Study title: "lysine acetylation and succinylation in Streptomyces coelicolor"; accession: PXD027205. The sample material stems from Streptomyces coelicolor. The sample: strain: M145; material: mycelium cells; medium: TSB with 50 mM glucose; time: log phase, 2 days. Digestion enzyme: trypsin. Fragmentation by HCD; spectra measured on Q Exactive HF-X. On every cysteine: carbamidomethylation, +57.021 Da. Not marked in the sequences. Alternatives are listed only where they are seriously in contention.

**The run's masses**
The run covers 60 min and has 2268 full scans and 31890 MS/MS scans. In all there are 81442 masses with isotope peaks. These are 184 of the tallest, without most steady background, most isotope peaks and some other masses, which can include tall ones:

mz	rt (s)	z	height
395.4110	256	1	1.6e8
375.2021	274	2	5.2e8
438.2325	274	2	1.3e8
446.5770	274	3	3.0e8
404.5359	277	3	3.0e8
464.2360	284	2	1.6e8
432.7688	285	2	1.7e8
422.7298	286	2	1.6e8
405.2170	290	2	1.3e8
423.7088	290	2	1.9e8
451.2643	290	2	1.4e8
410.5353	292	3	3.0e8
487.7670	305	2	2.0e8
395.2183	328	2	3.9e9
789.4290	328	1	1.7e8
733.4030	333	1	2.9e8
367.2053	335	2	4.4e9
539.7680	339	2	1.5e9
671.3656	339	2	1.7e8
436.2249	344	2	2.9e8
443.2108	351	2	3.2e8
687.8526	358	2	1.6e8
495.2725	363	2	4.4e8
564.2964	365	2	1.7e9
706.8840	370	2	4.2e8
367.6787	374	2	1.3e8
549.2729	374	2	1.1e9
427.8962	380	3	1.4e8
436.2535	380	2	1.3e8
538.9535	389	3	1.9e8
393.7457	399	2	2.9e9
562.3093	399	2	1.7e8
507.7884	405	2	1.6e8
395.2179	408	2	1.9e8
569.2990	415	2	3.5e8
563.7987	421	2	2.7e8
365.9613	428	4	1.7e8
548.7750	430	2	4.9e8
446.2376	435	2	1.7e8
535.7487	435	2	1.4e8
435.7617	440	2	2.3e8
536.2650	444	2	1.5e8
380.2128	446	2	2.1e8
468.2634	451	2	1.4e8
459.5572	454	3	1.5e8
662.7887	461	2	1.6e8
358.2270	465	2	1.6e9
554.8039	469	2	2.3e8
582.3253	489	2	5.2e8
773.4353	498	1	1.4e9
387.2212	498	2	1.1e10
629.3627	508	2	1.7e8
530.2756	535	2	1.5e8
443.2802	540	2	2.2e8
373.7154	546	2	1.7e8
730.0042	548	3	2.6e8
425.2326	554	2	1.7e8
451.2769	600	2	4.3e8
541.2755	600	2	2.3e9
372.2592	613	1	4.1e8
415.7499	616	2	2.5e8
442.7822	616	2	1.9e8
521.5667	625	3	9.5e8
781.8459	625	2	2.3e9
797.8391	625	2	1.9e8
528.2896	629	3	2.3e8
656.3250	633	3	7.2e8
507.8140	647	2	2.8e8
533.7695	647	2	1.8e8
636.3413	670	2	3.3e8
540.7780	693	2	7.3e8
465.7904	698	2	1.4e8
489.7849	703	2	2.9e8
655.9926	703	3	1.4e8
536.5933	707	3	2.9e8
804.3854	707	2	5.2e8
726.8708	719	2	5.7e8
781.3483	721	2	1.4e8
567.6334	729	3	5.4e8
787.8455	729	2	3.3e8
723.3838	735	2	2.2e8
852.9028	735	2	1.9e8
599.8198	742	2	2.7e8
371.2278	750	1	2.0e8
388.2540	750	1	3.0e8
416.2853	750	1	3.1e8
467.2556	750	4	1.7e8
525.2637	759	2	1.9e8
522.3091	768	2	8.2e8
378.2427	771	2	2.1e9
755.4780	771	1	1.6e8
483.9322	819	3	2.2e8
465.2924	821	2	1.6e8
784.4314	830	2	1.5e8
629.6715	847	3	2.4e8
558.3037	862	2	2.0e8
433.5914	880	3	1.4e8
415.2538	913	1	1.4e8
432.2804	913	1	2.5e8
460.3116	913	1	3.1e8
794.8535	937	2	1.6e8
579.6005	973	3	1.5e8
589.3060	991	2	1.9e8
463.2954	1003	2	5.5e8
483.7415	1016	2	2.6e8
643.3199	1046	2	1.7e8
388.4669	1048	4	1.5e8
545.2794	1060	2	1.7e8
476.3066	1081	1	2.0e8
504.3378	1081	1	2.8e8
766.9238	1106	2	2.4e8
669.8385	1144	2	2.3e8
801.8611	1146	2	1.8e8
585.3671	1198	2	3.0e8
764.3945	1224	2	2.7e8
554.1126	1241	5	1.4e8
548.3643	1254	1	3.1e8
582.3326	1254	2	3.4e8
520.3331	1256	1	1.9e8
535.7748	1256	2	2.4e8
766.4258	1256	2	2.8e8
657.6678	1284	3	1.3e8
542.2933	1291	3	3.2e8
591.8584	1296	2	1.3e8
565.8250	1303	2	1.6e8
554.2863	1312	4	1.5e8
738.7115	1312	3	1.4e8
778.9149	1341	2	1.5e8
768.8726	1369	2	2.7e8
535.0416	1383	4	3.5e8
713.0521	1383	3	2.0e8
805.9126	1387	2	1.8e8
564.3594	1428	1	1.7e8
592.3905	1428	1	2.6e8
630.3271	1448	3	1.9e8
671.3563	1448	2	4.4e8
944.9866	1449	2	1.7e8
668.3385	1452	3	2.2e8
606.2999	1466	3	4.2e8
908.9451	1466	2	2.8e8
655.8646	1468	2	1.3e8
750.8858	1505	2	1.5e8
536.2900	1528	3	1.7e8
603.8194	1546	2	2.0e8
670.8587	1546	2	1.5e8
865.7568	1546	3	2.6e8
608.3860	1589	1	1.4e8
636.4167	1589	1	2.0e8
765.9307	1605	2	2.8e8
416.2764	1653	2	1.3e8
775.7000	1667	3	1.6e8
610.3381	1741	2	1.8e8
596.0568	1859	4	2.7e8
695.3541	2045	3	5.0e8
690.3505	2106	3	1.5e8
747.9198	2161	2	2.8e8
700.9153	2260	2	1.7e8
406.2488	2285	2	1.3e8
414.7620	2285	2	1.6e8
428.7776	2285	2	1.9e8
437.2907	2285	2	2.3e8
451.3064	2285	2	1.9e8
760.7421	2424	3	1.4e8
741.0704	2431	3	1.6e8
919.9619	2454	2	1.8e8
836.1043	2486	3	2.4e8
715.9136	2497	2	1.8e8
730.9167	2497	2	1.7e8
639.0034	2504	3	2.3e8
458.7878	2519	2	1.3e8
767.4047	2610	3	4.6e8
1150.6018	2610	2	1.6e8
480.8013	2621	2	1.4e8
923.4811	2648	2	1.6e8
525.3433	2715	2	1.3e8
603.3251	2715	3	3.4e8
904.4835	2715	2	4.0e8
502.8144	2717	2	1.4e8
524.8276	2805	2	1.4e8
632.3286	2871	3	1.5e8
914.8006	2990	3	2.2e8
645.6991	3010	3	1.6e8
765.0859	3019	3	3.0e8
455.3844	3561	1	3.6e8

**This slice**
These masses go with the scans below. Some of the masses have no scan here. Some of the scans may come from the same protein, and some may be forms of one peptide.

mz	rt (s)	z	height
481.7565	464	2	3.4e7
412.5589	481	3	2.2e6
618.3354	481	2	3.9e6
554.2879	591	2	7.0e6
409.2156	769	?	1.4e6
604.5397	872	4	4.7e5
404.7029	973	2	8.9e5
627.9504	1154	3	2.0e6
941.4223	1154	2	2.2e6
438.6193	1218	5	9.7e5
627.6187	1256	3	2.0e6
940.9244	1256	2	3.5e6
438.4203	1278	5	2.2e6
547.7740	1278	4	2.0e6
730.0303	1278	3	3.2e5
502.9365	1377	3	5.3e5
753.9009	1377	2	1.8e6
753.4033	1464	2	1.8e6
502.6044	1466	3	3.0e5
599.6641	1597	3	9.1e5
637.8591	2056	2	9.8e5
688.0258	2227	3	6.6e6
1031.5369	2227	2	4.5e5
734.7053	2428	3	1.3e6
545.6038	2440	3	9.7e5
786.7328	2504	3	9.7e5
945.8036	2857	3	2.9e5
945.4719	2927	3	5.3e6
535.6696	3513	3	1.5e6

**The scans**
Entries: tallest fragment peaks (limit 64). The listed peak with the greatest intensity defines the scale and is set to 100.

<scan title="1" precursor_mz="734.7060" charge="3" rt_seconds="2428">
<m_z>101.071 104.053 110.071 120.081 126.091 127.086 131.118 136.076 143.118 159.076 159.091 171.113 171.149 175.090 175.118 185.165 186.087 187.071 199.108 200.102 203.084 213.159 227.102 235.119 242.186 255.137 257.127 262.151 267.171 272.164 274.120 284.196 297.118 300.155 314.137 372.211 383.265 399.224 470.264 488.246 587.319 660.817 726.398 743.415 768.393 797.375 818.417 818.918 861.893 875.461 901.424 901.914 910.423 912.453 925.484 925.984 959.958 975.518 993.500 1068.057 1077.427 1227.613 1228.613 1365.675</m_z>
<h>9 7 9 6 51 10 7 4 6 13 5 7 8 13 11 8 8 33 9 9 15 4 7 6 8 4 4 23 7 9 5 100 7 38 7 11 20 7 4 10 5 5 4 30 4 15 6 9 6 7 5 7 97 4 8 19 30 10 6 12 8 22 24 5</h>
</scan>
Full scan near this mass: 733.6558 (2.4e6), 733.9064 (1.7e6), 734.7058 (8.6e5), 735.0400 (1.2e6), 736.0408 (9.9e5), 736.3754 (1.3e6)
Putative peptide: IK(ac)VPESWWEFDVRPESR
Posterior probability: 0.99
Lower-ranked matches: none
Peak annotations:
y1 175.12
y2 262.15
y4 488.25
y6 743.42
y6^2+ 372.21
y10^2+ 660.82
y12^2+ 797.38
y13^2+ 861.89
y14^2+ 910.42
y15^2+ 959.96
b2 284.20
b3 383.27
y14-H2O^2+ 901.42
y14-NH3^2+ 901.91
b2-NH3 267.17
PE-CO internal 199.11
PE internal 227.10
SW internal 274.12
PES internal 314.14
immonium F 120.08
immonium K(ac)-NH3 126.09
immonium K(ac) 143.12
immonium W 159.09

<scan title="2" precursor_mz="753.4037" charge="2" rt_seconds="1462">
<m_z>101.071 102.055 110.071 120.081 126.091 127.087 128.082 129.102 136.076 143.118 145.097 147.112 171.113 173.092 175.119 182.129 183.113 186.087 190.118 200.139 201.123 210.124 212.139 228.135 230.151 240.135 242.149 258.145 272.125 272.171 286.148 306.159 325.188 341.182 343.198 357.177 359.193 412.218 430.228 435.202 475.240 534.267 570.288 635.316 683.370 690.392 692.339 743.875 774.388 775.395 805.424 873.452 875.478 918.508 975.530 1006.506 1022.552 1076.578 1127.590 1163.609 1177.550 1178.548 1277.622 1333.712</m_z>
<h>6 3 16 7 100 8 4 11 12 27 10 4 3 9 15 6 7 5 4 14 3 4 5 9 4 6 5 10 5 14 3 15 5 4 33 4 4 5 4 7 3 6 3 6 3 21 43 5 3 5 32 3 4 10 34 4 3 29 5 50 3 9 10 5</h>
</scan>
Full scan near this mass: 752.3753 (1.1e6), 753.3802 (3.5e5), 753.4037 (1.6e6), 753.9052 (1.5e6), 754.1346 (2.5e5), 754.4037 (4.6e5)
Putative peptide: TAK(ac)STGLIGTVEMR
Posterior probability: 0.99
Lower-ranked matches: none
Peak annotations:
y1 175.12
y2 306.16
y3 435.20
y4 534.27
y5 635.32
y6 692.34
y7 805.42
y8 918.51
y9 975.53
y10 1076.58
y11 1163.61
y12 1333.71
b2 173.09
b3 343.20
b4 430.23
b3-H2O 325.19
b4-H2O 412.22
b6-H2O 570.29
b7-H2O 683.37
a2 145.10
GL internal 171.11
TV-H2O internal 183.11
TV internal 201.12
K(ac)S-CO internal 230.15
K(ac)S-H2O internal 240.14
AK(ac) internal 242.15
K(ac)S internal 258.15
K(ac)ST-H2O internal 341.18
K(ac)ST internal 359.19
immonium E 102.06
immonium K(ac)-NH3 126.09
immonium K(ac) 143.12

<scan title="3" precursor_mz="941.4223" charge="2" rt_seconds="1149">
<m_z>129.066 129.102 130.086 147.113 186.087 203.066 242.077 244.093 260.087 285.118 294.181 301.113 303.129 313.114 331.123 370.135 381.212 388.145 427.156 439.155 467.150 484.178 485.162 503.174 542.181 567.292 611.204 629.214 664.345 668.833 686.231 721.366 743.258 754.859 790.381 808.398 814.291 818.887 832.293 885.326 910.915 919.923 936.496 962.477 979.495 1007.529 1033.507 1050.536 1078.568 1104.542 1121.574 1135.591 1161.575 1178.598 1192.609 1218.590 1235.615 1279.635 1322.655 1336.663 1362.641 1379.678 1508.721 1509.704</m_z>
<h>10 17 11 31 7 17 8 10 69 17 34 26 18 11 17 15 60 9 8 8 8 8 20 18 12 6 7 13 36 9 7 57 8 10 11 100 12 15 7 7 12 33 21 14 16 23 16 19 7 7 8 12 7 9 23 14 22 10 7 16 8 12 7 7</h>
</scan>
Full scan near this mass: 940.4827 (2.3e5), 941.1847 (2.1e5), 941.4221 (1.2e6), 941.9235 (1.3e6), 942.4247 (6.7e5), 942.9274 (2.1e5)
Putative peptide: SDGAGDGSGGAAK(carb)SGPWSFK
Posterior probability: 0.90
Lower-ranked matches: none
Peak annotations:
y1 147.11
y2 294.18
y3 381.21
y4 567.29
y5 664.35
y6 721.37
y7 808.40
y8 979.50
y9 1050.54
y10 1121.57
y11 1178.60
y12 1235.62
y13 1322.66
y14 1379.68
b2 203.07
b3 260.09
b4 331.12
b5 388.15
b6 503.17
y1-H2O 129.10
y1-NH3 130.09
y7-H2O 790.38
y8-NH3 962.48
y9-NH3 1033.51
y10-NH3 1104.54
y11-NH3 1161.58
y12-NH3 1218.59
y14-NH3 1362.64
b3-H2O 242.08
b4-H2O 313.11
b5-H2O 370.14
b6-H2O 485.16
b7-H2O 542.18
b8-H2O 629.21
b9-H2O 686.23
b10-H2O 743.26
b11-H2O 814.29
b12-H2O 885.33
a4 303.13
GA internal 129.07
GAG internal 186.09
DGA internal 244.09
DGAG internal 301.11

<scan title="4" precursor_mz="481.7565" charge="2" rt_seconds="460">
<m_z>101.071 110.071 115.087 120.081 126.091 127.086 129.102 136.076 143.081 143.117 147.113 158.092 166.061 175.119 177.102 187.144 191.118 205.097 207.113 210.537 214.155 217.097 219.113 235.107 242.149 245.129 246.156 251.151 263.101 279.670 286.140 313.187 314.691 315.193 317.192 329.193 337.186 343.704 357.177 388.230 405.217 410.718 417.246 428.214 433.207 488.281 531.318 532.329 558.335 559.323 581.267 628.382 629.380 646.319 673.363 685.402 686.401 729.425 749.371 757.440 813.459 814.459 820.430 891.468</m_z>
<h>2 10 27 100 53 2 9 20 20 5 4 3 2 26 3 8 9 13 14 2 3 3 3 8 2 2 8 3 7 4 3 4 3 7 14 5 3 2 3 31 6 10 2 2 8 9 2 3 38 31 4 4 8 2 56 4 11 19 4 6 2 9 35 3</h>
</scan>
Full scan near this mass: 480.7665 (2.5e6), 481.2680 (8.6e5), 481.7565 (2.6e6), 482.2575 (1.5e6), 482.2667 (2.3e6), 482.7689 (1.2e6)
Putative peptide: AAFDK(ac)AAAR
Posterior probability: 0.99
Lower-ranked matches: none
Peak annotations:
y1 175.12
y2 246.16
y3 317.19
y4 388.23
y5 558.34
y5^2+ 279.67
y6 673.36
y6^2+ 337.19
y7 820.43
y7^2+ 410.72
y8 891.47
b2 143.08
b6 646.32
y1-NH3 158.09
a2 115.09
AF-CO internal 191.12
K(ac)A-CO internal 214.16
AF internal 219.11
FD-CO internal 235.11
K(ac)A internal 242.15
FD internal 263.10
DK(ac) internal 286.14
K(ac)AA internal 313.19
DK(ac)A internal 357.18
DK(ac)AA internal 428.21
FDK(ac) internal 433.21
immonium F 120.08
immonium K(ac)-NH3 126.09
immonium K(ac) 143.12

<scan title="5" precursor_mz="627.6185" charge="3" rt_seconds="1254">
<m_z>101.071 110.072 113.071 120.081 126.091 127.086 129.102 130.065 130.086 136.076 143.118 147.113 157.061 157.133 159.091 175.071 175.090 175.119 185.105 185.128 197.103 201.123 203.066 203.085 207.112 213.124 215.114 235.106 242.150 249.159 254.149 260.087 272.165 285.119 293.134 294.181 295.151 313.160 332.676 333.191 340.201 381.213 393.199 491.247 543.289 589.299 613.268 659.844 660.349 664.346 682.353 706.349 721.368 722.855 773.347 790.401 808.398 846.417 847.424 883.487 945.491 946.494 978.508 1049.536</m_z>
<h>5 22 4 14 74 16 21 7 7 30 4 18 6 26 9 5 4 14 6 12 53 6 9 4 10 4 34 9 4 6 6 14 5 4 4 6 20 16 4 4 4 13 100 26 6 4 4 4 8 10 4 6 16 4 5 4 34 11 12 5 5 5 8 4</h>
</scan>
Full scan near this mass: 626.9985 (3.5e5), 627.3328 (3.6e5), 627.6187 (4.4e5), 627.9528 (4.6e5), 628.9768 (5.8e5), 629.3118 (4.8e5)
Against scan 3, the neutral mass is about 1.00 Da lighter. Shared peaks include that scan's b2, b3, y1, y2, y3, y5, y6 and y7. Shifted by that mass: scan 3's y8 to 978.51, y9 to 1049.54.
Putative peptide: SDGAGDGSGGAAK(ac)SGPWSFK
Posterior probability: 0.99
Lower-ranked matches: none
Peak annotations:
y1 147.11
y2 294.18
y3 381.21
y5 664.35
y5^2+ 332.68
y6 721.37
y7 808.40
y8 978.51
y9 1049.54
y11^2+ 589.30
b2 203.07
b3 260.09
y1-H2O 129.10
y1-NH3 130.09
a2 175.07
immonium F 120.08
immonium K(ac)-NH3 126.09
immonium K(ac) 143.12
immonium W 159.09

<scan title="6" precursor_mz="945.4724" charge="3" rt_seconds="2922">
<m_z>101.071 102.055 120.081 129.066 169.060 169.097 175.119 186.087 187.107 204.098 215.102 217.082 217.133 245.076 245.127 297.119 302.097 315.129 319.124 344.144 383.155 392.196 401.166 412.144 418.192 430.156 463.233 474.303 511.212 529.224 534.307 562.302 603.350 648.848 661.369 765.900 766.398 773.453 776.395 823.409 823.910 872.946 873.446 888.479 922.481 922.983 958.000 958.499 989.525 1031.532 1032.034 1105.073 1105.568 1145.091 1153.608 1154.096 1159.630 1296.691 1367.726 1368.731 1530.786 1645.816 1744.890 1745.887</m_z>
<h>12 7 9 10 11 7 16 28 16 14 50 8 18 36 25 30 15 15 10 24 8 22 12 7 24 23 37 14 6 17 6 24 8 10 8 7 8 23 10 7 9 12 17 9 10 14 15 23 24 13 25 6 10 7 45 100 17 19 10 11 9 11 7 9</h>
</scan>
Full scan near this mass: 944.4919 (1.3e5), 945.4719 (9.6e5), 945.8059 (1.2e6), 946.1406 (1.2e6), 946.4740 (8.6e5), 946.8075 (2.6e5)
Putative peptide: VDEGQPFFAVVDYAHK(ac)TDAVESVLR
Posterior probability: 0.99
Lower-ranked matches: none
Peak annotations:
y1 175.12
y4 474.30
y5 603.35
y7 773.45
y8 888.48
y9 989.53
y10 1159.63
y11 1296.69
y11^2+ 648.85
y12 1367.73
y13 1530.79
y13^2+ 765.90
y14 1645.82
y14^2+ 823.41
y15 1744.89
y15^2+ 872.95
y16^2+ 922.48
y17^2+ 958.00
y18^2+ 1031.53
y19^2+ 1105.07
b2 215.10
b3 344.14
b4 401.17
b5 529.22
b4-H2O 383.16
b5-H2O 511.21
a2 187.11
GQ internal 186.09
TD internal 217.08
PF-CO internal 217.13
DE internal 245.08
PF internal 245.13
EGQ-H2O internal 297.12
DEG internal 302.10
EGQ internal 315.13
PFF internal 392.20
DEGQ internal 430.16
PFFA internal 463.23
PFFAV internal 562.30
PFFAVV internal 661.37
immonium Q 101.07
immonium E 102.06
immonium F 120.08
y13^2+ 13C 766.40
y14^2+ 13C 823.91
y15^2+ 13C 873.45
y16^2+ 13C 922.98
y17^2+ 13C 958.50
y18^2+ 13C 1032.03
y19^2+ 13C 1105.57
y12 13C 1368.73
y15 13C 1745.89

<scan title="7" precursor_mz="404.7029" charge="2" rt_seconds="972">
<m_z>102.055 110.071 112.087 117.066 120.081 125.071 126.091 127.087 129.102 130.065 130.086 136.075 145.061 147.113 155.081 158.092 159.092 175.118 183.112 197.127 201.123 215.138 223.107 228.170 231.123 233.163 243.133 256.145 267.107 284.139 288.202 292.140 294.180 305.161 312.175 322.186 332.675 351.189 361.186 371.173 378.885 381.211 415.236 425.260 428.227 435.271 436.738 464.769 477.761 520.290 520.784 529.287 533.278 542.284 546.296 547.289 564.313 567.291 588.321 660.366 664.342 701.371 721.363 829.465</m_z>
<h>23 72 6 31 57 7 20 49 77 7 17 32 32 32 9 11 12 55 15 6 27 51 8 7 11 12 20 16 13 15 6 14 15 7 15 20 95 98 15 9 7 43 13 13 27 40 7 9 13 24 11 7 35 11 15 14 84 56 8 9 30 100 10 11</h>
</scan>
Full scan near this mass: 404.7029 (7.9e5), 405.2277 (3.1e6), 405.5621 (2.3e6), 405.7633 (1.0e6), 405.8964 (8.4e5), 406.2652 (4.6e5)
Against scan 5, this peptide measures about 1072.44 Da lighter. Shared peaks include that scan's y1, y2, y3, y5, y5^2+ and y6.
Putative peptide: SGPWSFK
Posterior probability: 0.99
Lower-ranked matches: none
Peak annotations:
y1 147.11
y2 294.18
y3 381.21
y4 567.29
y5 664.34
y5^2+ 332.68
y6 721.36
y6^2+ 361.19
b2 145.06
y1-H2O 129.10
y1-NH3 130.09
a2 117.07
immonium F 120.08
immonium W 159.09

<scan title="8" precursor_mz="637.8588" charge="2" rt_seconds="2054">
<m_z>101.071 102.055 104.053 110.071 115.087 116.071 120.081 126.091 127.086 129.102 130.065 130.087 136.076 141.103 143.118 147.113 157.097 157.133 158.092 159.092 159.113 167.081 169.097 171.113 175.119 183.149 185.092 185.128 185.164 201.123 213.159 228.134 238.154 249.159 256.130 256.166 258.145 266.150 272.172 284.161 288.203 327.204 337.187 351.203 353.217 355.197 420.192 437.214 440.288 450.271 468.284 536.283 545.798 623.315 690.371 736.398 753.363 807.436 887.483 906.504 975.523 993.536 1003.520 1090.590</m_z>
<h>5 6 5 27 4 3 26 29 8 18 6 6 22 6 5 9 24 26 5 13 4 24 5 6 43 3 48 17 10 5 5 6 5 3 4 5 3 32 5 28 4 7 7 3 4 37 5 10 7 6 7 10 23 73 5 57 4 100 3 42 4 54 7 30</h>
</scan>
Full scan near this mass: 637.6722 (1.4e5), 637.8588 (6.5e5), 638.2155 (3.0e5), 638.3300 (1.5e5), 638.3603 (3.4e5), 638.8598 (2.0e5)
Putative peptide: LAPSVAISVFDR
Posterior probability: 0.99
Lower-ranked matches: none
Peak annotations:
y1 175.12
y3 437.21
y4 536.28
y5 623.32
y6 736.40
y7 807.44
y8 906.50
y9 993.54
y10 1090.59
y10^2+ 545.80
b2 185.13
b5 468.28
y1-NH3 158.09
y3-NH3 420.19
y9-H2O 975.52
b4-H2O 351.20
b5-H2O 450.27
a2 157.13
a5 440.29
AP-CO internal 141.10
VA-CO internal 143.12
PS-CO internal 157.10
PS-H2O internal 167.08
AP internal 169.10
VA internal 171.11
PS internal 185.09
IS internal 201.12
APS internal 256.13
SVA internal 258.15
PSV-H2O internal 266.15
PSV internal 284.16
APSV internal 355.20
immonium F 120.08

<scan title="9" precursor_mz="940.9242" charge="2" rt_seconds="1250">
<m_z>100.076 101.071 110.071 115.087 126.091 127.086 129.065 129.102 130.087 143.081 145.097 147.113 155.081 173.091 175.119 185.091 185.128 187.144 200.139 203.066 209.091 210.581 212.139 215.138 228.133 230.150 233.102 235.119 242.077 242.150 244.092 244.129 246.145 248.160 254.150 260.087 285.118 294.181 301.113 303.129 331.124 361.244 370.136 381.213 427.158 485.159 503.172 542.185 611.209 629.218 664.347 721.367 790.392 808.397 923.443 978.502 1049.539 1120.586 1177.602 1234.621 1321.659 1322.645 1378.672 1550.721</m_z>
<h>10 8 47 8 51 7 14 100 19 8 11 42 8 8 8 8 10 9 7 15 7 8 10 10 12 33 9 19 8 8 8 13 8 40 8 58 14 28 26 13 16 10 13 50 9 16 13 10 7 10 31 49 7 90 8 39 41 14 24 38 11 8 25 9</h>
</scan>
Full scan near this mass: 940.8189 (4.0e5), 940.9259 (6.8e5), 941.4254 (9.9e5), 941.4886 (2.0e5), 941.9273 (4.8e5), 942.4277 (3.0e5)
Same neutral mass as scan 5, at another charge and at about the same time. The peaks in common include that scan's y1, y2, y3, y5, y6, y7, y8 and y9.
Putative peptide: SDGAGDGSGGAAK(ac)SGPWSFK
Posterior probability: 0.99
Lower-ranked matches: none
Peak annotations:
y1 147.11
y2 294.18
y3 381.21
y5 664.35
y6 721.37
y7 808.40
y8 978.50
y9 1049.54
y10 1120.59
y11 1177.60
y12 1234.62
y13 1321.66
y14 1378.67
y16 1550.72
b2 203.07
b3 260.09
b4 331.12
b6 503.17
y1-H2O 129.10
y1-NH3 130.09
y7-H2O 790.39
b3-H2O 242.08
b5-H2O 370.14
b6-H2O 485.16
b7-H2O 542.19
b8-H2O 629.22
a4 303.13
GA-CO internal 101.07
AA-CO internal 115.09
GP-CO internal 127.09
GA internal 129.07
AA internal 143.08
GP internal 155.08
AK(ac) internal 242.15
DGA internal 244.09
DGAG internal 301.11
immonium K(ac)-NH3 126.09

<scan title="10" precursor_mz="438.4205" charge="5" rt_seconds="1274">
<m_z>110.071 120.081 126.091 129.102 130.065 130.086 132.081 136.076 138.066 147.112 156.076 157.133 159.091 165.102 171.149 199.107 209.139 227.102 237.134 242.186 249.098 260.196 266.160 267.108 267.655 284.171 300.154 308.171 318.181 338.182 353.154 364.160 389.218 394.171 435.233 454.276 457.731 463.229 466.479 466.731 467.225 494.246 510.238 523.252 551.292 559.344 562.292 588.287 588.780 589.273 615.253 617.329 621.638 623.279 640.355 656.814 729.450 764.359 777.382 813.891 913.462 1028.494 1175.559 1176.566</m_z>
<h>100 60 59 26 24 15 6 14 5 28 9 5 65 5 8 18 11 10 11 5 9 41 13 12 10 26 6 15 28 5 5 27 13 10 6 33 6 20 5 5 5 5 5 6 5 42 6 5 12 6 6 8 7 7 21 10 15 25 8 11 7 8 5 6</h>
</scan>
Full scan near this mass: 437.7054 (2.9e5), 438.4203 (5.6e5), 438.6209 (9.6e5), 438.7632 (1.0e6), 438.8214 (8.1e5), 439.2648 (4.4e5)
Putative peptide: VPEHVVSGAHFDSWWK(ac)HK
Posterior probability: 0.99
Lower-ranked matches: none
Peak annotations:
y1 147.11
y2 284.17
y3 454.28
y4 640.36
y6 913.46
y7 1028.49
y8 1175.56
y8^2+ 588.29
y9^2+ 656.81
y12^2+ 764.36
y13^2+ 813.89
y15^3+ 621.64
b4 463.23
b5 562.29
y1-H2O 129.10
y1-NH3 130.09
y2-H2O 266.16
a4 435.23
PE-CO internal 199.11
HV-CO internal 209.14
PE internal 227.10
HV internal 237.13
EH-H2O internal 249.10
EH internal 267.11
K(ac)H internal 308.17
SGAH internal 353.15
PEH internal 364.16
immonium H 110.07
immonium F 120.08
immonium K(ac)-NH3 126.09
immonium W 159.09
y8 13C 1176.57

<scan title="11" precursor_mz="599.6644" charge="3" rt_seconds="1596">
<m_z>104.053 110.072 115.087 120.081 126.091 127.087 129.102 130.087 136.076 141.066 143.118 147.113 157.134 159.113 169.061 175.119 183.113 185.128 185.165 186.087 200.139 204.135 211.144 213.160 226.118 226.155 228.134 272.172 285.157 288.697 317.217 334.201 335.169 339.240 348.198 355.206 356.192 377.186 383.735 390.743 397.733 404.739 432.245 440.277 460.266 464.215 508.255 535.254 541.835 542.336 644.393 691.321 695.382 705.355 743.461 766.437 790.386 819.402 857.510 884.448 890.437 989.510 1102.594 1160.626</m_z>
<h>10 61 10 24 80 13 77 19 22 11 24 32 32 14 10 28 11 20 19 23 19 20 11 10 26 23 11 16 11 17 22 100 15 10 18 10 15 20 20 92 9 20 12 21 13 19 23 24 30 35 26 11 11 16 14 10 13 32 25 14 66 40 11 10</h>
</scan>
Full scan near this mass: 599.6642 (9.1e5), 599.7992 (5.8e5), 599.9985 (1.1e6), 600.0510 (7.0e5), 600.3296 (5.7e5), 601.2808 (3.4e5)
Putative peptide: PEARAAVLAEIETEVAK
Posterior probability: 0.35
Lower-ranked matches: none
Peak annotations:
y1 147.11
y3 317.22
y3^2+ 159.11
y9 989.51
y10 1102.59
b7 695.38
b7^2+ 348.20
b8^2+ 404.74
y1-H2O 129.10
y1-NH3 130.09
y2-H2O 200.14
b5-NH3 508.26

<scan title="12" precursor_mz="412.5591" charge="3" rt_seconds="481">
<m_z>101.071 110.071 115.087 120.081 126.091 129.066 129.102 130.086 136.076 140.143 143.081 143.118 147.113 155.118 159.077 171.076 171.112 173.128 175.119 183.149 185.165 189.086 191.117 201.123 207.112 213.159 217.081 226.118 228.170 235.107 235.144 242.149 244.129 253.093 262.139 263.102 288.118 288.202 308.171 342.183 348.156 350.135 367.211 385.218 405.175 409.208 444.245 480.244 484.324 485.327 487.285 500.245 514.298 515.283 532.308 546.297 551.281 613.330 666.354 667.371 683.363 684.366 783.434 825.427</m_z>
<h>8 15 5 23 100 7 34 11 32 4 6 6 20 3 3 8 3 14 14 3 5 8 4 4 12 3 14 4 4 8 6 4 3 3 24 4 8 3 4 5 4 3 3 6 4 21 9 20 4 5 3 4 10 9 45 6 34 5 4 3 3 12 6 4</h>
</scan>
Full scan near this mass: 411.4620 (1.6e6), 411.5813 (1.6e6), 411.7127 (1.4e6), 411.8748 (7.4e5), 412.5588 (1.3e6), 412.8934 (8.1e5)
Putative peptide: KVTDAK(ac)AAFDK
Posterior probability: 0.99
Lower-ranked matches: none
Peak annotations:
y1 147.11
y2 262.14
y3 409.21
y4 480.24
y5 551.28
b2 228.17
b4 444.25
b5 515.28
y1-H2O 129.10
y1-NH3 130.09
y2-H2O 244.13
b6-H2O 667.37
a5 487.29
TDA internal 288.12
AAFD internal 405.18
immonium F 120.08
immonium K(ac)-NH3 126.09
immonium K(ac) 143.12

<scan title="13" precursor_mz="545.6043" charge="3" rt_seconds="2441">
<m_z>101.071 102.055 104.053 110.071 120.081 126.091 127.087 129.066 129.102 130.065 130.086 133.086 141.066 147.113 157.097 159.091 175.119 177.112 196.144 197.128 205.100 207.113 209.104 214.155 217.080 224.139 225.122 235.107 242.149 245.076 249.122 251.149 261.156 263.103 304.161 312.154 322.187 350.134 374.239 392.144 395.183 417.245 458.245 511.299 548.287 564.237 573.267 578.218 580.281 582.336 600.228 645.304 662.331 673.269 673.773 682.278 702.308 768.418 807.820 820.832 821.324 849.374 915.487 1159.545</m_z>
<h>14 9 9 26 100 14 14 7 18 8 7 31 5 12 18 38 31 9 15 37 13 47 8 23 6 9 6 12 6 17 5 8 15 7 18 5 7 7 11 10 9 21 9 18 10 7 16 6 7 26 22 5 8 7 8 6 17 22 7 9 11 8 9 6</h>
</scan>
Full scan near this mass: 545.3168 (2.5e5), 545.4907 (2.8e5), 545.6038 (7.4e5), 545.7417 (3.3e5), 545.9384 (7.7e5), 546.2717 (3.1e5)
Putative peptide: QLSFDEFWAHLNK
Posterior probability: 0.99
Lower-ranked matches: none
Peak annotations:
y1 147.11
y2 261.16
y3 374.24
y4 511.30
y5 582.34
y6 768.42
y7 915.49
y7^2+ 458.25
y9 1159.55
y9^2+ 580.28
b2 242.15
y1-H2O 129.10
y1-NH3 130.09
y10-NH3^2+ 645.30
b2-H2O 224.14
b2-NH3 225.12
b3-NH3 312.15
b5-H2O 573.27
b6-H2O 702.31
b7-H2O 849.37
a1 101.07
a2 214.16
SF-CO internal 207.11
AH internal 209.10
DE-CO internal 217.08
SF internal 235.11
DE internal 245.08
HL internal 251.15
FD internal 263.10
AHL internal 322.19
SFD internal 350.13
FDE internal 392.14
WAH internal 395.18
immonium E 102.06
immonium H 110.07
immonium F 120.08
immonium W 159.09

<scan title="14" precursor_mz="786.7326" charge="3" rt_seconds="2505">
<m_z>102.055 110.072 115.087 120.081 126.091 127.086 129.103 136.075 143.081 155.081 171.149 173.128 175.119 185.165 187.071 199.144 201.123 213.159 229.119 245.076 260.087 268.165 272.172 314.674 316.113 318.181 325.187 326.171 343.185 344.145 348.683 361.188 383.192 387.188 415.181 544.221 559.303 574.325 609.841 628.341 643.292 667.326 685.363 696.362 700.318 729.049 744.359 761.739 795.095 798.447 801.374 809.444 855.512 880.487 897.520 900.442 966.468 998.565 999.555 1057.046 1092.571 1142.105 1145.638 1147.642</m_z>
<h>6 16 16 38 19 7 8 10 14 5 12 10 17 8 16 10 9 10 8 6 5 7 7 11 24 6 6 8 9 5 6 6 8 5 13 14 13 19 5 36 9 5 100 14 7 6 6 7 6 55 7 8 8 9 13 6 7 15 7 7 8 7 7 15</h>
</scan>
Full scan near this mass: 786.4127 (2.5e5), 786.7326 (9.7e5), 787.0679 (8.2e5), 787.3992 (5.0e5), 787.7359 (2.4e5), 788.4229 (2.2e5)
Putative peptide: ADEVEVGPLDSTFTVLGPK(ac)GER
Posterior probability: 0.99
Lower-ranked matches: none
Peak annotations:
y1 175.12
y3 361.19
y5 628.34
y5^2+ 314.67
y6 685.36
y6^2+ 343.19
y7 798.45
y8 897.52
y9 998.57
y10 1145.64
b2 187.07
b3 316.11
b4 415.18
b5 544.22
b6 643.29
b7 700.32
y8-NH3 880.49
a4 387.19
GP-CO internal 127.09
GP internal 155.08
TV-CO internal 173.13
VL-CO internal 185.17
TV internal 201.12
VL internal 213.16
EV internal 229.12
DE internal 245.08
PK(ac) internal 268.17
GPK(ac) internal 325.19
PLD internal 326.17
DEV internal 344.15
EVGP internal 383.19
immonium E 102.06
immonium F 120.08
immonium K(ac)-NH3 126.09

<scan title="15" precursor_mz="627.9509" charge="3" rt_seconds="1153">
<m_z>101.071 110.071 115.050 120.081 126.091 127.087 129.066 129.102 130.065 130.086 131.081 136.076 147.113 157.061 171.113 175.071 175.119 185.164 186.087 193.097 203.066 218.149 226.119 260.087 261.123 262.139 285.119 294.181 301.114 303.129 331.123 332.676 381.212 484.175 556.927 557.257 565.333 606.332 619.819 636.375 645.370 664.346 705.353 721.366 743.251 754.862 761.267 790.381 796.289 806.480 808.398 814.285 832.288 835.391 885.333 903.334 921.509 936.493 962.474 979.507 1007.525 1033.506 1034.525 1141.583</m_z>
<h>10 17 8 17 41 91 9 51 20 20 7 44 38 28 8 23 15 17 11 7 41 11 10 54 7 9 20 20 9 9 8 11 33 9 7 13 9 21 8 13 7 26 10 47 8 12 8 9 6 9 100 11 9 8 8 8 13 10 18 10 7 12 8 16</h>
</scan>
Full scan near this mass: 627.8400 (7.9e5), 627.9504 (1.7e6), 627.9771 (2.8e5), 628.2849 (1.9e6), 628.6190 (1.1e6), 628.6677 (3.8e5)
Putative peptide: SDGAGDGSGGAAK(ac)SGPWSFK at M+1
Posterior probability: 0.99
Lower-ranked matches: none
Peak annotations:
y1 147.11
y2 294.18
y3 381.21
y5 664.35
y5^2+ 332.68
y6 721.37
y7 808.40
b2 203.07
b3 260.09
b4 331.12
b10 761.27
b12 903.33
y1-H2O 129.10
y1-NH3 130.09
y7-H2O 790.38
b10-H2O 743.25
b12-H2O 885.33
a2 175.07
a4 303.13
GA-CO internal 101.07
GG internal 115.05
GA internal 129.07
GAG internal 186.09
DGAG internal 301.11
immonium F 120.08
immonium K(ac)-NH3 126.09

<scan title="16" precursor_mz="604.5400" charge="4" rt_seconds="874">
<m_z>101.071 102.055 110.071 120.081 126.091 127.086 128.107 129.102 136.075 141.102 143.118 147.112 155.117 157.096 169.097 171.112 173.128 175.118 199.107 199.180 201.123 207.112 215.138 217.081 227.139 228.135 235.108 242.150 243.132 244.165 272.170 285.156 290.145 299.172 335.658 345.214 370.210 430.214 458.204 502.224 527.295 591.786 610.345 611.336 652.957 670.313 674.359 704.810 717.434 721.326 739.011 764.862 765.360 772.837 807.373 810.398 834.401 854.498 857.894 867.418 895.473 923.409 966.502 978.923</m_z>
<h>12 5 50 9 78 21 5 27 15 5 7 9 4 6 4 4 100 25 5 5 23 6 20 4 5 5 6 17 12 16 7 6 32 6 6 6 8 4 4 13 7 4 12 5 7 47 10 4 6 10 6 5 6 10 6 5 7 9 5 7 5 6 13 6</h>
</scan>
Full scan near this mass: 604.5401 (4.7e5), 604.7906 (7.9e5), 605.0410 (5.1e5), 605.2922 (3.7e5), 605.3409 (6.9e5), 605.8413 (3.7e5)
Putative peptide: TVAK(ac)QMGIHLNDEEHPAPDDR
Posterior probability: 0.90
Lower-ranked matches: none
Peak annotations:
y1 175.12
y2 290.15
y4 502.22
y6 670.31
y6^2+ 335.66
y7 807.37
y13^2+ 772.84
y15^2+ 857.89
y16^2+ 923.41
y19^3+ 739.01
b2 201.12
y17-NH3^2+ 978.92
a2 173.13
a3 244.17
PA-CO internal 141.10
PA internal 169.10
VA internal 171.11
LN internal 228.14
AK(ac) internal 242.15
K(ac)Q internal 299.17
AK(ac)Q internal 370.21
K(ac)QM internal 430.21
immonium Q 101.07
immonium E 102.06
immonium H 110.07
immonium K(ac)-NH3 126.09
immonium K(ac) 143.12

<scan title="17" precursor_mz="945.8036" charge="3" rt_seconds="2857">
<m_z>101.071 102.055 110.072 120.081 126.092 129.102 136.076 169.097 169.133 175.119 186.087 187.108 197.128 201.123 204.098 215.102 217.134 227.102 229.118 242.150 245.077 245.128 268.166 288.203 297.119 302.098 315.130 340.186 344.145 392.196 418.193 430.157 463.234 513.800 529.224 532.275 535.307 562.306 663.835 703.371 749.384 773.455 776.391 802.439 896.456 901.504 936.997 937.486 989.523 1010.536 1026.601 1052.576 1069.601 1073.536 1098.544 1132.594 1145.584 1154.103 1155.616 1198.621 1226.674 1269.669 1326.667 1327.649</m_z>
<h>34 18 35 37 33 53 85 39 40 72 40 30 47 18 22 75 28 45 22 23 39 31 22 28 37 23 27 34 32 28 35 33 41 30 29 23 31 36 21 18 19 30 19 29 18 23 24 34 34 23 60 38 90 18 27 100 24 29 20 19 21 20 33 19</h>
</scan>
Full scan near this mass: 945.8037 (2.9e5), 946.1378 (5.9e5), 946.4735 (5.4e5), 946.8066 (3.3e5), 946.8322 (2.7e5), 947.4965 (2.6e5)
Putative peptide: unassigned

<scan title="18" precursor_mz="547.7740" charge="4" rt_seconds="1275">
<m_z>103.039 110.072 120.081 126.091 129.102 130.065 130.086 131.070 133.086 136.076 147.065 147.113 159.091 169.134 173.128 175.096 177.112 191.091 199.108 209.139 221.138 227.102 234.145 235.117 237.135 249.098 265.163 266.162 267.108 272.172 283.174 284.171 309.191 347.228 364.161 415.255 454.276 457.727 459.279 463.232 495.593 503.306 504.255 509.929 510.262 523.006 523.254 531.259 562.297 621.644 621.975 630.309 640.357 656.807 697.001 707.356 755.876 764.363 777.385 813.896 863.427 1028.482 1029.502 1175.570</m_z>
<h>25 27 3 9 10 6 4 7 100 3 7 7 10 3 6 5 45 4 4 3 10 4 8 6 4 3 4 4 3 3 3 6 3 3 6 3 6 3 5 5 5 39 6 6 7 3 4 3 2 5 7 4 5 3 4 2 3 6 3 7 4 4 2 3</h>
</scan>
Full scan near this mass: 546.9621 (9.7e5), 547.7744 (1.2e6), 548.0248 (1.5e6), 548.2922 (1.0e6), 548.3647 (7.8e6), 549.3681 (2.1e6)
The same neutral mass as scan 10, at another charge and at about the same time. Shared peaks include scan 10's y3, y4, y7, y8, y9^2+, y12^2+, y13^2+ and y15^3+.
Putative peptide: VPEHVVSGAHFDSWWK(ac)HK
Posterior probability: 0.99
Lower-ranked matches: none
Peak annotations:
y1 147.11
y2 284.17
y3 454.28
y4 640.36
y7 1028.48
y8 1175.57
y9^2+ 656.81
y12^2+ 764.36
y13^2+ 813.90
y14^2+ 863.43
y15^3+ 621.64
y17^3+ 697.00
y17^4+ 523.01
b4 463.23
b5 562.30
y1-H2O 129.10
y1-NH3 130.09
y2-H2O 266.16
a2 169.13
PEH internal 364.16
immonium H 110.07
immonium F 120.08
immonium K(ac)-NH3 126.09
immonium W 159.09
y17^4+ 13C 523.25
y15^3+ 13C 621.98

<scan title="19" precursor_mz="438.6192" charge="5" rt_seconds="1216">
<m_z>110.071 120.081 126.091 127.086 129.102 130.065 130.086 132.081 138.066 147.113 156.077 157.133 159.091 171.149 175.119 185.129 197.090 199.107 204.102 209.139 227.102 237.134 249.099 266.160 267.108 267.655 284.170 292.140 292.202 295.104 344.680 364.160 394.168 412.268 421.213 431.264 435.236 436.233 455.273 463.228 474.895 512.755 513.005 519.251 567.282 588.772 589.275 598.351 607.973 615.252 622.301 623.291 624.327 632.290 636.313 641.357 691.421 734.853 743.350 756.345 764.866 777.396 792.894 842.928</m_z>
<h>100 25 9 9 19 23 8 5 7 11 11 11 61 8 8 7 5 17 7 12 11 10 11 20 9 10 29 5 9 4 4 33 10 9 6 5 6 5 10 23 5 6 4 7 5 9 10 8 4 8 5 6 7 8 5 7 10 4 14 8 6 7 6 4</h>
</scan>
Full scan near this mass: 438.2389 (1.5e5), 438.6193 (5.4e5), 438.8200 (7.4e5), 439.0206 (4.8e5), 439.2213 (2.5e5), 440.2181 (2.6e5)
Putative peptide: unassigned

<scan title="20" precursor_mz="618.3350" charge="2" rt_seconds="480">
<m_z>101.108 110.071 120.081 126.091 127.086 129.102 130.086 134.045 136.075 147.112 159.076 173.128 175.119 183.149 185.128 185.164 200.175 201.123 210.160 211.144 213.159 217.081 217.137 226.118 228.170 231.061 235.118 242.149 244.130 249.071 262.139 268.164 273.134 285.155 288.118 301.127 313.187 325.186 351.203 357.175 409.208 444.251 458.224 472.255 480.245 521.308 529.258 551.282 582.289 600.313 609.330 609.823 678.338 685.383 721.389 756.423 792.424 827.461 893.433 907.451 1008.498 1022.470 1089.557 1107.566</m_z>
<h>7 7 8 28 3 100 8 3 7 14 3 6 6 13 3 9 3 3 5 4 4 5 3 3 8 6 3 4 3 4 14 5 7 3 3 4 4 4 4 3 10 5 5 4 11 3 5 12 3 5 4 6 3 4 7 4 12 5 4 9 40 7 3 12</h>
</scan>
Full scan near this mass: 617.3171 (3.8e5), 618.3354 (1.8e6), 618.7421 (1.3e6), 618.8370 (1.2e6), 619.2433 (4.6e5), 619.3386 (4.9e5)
Same neutral mass as scan 12, at another charge and at about the same time. The peaks in common include that scan's b2, y1, y2, y3, y4 and y5.
Putative peptide: KVTDAK(ac)AAFDK
Posterior probability: 0.99
Lower-ranked matches: none
Peak annotations:
y1 147.11
y2 262.14
y3 409.21
y4 480.25
y5 551.28
y6 721.39
y7 792.42
y8 907.45
y9 1008.50
y10 1107.57
b2 228.17
b6 685.38
b7 756.42
b8 827.46
b10 1089.56
y1-H2O 129.10
y1-NH3 130.09
y2-H2O 244.13
b2-H2O 210.16
b2-NH3 211.14
a1 101.11
a2 200.18
p-H2O^2+ 609.33
p-NH3^2+ 609.82
VT-CO internal 173.13
VT internal 201.12
TD internal 217.08
AK(ac) internal 242.15
TDA internal 288.12
AK(ac)A internal 313.19
DAK(ac) internal 357.18
TDAK(ac) internal 458.22
immonium F 120.08
immonium K(ac)-NH3 126.09

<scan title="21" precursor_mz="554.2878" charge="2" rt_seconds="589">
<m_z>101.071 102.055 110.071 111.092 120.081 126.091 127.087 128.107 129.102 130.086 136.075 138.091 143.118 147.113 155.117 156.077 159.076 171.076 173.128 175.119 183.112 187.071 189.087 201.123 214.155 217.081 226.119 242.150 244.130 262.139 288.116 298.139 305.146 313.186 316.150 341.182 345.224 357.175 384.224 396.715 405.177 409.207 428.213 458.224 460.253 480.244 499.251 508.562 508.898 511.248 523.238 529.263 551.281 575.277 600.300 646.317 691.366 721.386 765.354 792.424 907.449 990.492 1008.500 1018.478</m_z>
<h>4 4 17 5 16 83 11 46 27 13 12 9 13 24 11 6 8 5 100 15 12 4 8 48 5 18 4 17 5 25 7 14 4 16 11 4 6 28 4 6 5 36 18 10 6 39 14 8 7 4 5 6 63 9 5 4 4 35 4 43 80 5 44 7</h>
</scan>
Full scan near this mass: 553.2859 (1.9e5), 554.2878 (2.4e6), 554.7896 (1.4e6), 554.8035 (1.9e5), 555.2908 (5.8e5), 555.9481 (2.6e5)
Against scan 20, the neutral mass is about 128.09 Da lighter. Recurring here: that scan's y2, y3, y4, y5, y6, y7, y8 and y9.
Putative peptide: VTDAK(ac)AAFDK
Posterior probability: 0.99
Lower-ranked matches: none
Peak annotations:
y1 147.11
y2 262.14
y3 409.21
y4 480.24
y5 551.28
y6 721.39
y7 792.42
y7^2+ 396.72
y8 907.45
y9 1008.50
b2 201.12
b3 316.15
y1-H2O 129.10
y1-NH3 130.09
y2-H2O 244.13
y9-H2O 990.49
b2-H2O 183.11
b3-H2O 298.14
b7-H2O^2+ 341.18
a2 173.13
DA-CO internal 159.08
DA internal 187.07
TD-CO internal 189.09
AK(ac)-CO internal 214.16
TD internal 217.08
AK(ac) internal 242.15
TDA internal 288.12
AK(ac)A internal 313.19
DAK(ac) internal 357.18
AK(ac)AA internal 384.22
AAFD internal 405.18
DAK(ac)A internal 428.21
TDAK(ac) internal 458.22
K(ac)AAF internal 460.25
immonium F 120.08
immonium K(ac)-NH3 126.09
immonium K(ac) 143.12

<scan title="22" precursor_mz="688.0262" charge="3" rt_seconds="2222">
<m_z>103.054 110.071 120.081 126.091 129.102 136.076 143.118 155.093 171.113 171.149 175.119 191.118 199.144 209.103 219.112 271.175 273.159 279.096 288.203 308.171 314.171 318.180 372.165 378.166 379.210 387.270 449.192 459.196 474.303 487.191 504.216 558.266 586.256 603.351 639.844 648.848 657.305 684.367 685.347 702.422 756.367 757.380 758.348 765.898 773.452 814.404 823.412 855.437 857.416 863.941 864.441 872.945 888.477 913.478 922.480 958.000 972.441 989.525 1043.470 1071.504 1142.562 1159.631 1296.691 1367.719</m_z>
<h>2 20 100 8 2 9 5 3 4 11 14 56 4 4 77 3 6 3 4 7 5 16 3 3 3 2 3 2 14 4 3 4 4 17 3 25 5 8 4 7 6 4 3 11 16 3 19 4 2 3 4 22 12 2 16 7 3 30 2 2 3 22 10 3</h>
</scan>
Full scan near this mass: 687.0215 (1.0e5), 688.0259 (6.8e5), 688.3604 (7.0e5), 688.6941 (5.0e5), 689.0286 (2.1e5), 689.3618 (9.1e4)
Compared with scan 6, the neutral mass is about 772.34 Da lighter. Recurring here: scan 6's y11, y11^2+, y12, y13^2+, y14^2+, y15^2+, y16^2+ and y17^2+.
Putative peptide: FAVVDYAHK(ac)TDAVESVLR
Posterior probability: 0.99
Lower-ranked matches: none
Peak annotations:
y1 175.12
y2 288.20
y3 387.27
y4 474.30
y5 603.35
y7 773.45
y8 888.48
y9 989.53
y10 1159.63
y11 1296.69
y11^2+ 648.85
y12 1367.72
y12^2+ 684.37
y13^2+ 765.90
y14^2+ 823.41
y15^2+ 872.95
y16^2+ 922.48
y17^2+ 958.00
b2 219.11
b3 318.18
y2-NH3 271.18
y11-H2O^2+ 639.84
y13-NH3^2+ 757.38
y14-H2O^2+ 814.40
y15-H2O^2+ 863.94
y16-H2O^2+ 913.48
a2 191.12
AV internal 171.11
VV-CO internal 171.15
VV internal 199.14
AH internal 209.10
DY internal 279.10
HK(ac) internal 308.17
VVD internal 314.17
YAH internal 372.17
VDY internal 378.17
AHK(ac) internal 379.21
DYAH internal 487.19
immonium H 110.07
immonium F 120.08
immonium K(ac)-NH3 126.09
immonium Y 136.08
immonium K(ac) 143.12
y15-H2O^2+ 13C 864.44

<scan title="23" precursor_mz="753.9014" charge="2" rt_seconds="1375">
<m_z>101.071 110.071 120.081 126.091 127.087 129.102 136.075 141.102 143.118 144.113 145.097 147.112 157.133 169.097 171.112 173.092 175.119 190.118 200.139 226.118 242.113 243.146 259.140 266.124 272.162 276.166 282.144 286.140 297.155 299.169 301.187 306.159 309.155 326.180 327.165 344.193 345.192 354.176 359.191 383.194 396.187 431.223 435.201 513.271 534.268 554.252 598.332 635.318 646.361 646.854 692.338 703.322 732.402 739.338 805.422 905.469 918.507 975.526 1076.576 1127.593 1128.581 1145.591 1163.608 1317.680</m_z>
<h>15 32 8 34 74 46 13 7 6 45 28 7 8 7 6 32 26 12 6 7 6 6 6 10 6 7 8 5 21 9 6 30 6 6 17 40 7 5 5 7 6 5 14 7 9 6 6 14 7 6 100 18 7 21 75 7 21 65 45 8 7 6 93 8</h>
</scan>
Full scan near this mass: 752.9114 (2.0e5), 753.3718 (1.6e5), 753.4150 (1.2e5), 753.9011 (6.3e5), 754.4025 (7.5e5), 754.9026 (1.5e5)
Putative peptide: TAK(ac)STGLIGTVEMR at M+1
Posterior probability: 0.90
Lower-ranked matches: none
Peak annotations:
y1 175.12
y2 306.16
y3 435.20
y4 534.27
y5 635.32
y6 692.34
y7 805.42
y8 918.51
y9 975.53
y10 1076.58
y11 1163.61
b2 173.09
y11-H2O 1145.59
b5-H2O 513.27
a2 145.10
GL internal 171.11
TGL internal 272.16
K(ac)ST internal 359.19
immonium K(ac)-NH3 126.09
immonium K(ac) 143.12

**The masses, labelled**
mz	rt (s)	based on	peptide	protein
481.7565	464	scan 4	AAFDK(ac)AAAR	Secreted protein (Q9L074)
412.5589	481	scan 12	KVTDAK(ac)AAFDK	Secreted protein (Q9L074)
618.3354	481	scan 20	KVTDAK(ac)AAFDK	Secreted protein (Q9L074)
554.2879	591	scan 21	VTDAK(ac)AAFDK	Secreted protein (Q9L074)
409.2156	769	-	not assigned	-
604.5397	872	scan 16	TVAK(ac)QMGIHLNDEEHPAPDDR	hrpA
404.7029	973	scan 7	SGPWSFK	Secreted protein (Q9L074)
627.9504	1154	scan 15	SDGAGDGSGGAAK(ac)SGPWSFK at M+1	Secreted protein (Q9L074)
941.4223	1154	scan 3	SDGAGDGSGGAAK(carb)SGPWSFK	Secreted protein (Q9L074)
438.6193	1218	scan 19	not assigned	-
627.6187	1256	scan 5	SDGAGDGSGGAAK(ac)SGPWSFK	Secreted protein (Q9L074)
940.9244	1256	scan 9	SDGAGDGSGGAAK(ac)SGPWSFK	Secreted protein (Q9L074)
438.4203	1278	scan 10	VPEHVVSGAHFDSWWK(ac)HK	hrpA
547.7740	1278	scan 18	VPEHVVSGAHFDSWWK(ac)HK	hrpA
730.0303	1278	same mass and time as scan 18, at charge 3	VPEHVVSGAHFDSWWK(ac)HK	hrpA
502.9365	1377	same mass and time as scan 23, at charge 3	TAK(ac)STGLIGTVEMR at M+1	murE
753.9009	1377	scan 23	TAK(ac)STGLIGTVEMR at M+1	murE
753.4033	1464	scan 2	TAK(ac)STGLIGTVEMR	murE
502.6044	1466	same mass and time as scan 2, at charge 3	TAK(ac)STGLIGTVEMR	murE
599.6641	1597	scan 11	PEARAAVLAEIETEVAK (only a guess)	hrpA, if the peptide is right
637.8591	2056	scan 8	LAPSVAISVFDR	Secreted protein (Q9L074)
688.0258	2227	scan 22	FAVVDYAHK(ac)TDAVESVLR	murE
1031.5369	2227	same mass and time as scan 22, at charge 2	FAVVDYAHK(ac)TDAVESVLR	murE
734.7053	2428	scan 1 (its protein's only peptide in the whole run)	IK(ac)VPESWWEFDVRPESR	Uncharacterized protein (Q9L0F0) (rests on one peptide)
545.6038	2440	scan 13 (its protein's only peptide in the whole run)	QLSFDEFWAHLNK	SCO5464 protein ( SC3D11.21protein ) (Q9L1E1) (rests on one peptide)
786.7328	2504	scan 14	ADEVEVGPLDSTFTVLGPK(ac)GER	murE
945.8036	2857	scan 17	not assigned	-
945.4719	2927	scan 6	VDEGQPFFAVVDYAHK(ac)TDAVESVLR	murE
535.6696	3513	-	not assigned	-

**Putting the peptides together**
- Scans 2, 6, 14, 22 and 23: 4 peptides of UDP-N-acetylmuramoyl-L-alanyl-D-glutamate--2,6-diaminopimelate ligase (murE, Q9S2W7). These scans cover residues 142-155, 280-301 and 351-375 of its 506 residues.
- Scans 3, 4, 5, 7, 8, 9, 12, 15, 20 and 21: 6 peptides of Secreted protein (SCO2780, Q9L074). These scans cover residues 37-56, 163-174 and 198-212 of its 349 residues.
- Scans 10, 16 and 18: 2 peptides of RNA helicase (hrpA, Q9RKJ4). These scans cover residues 605-625 and 818-835 of its 1327 residues. Scan 11 may belong here too.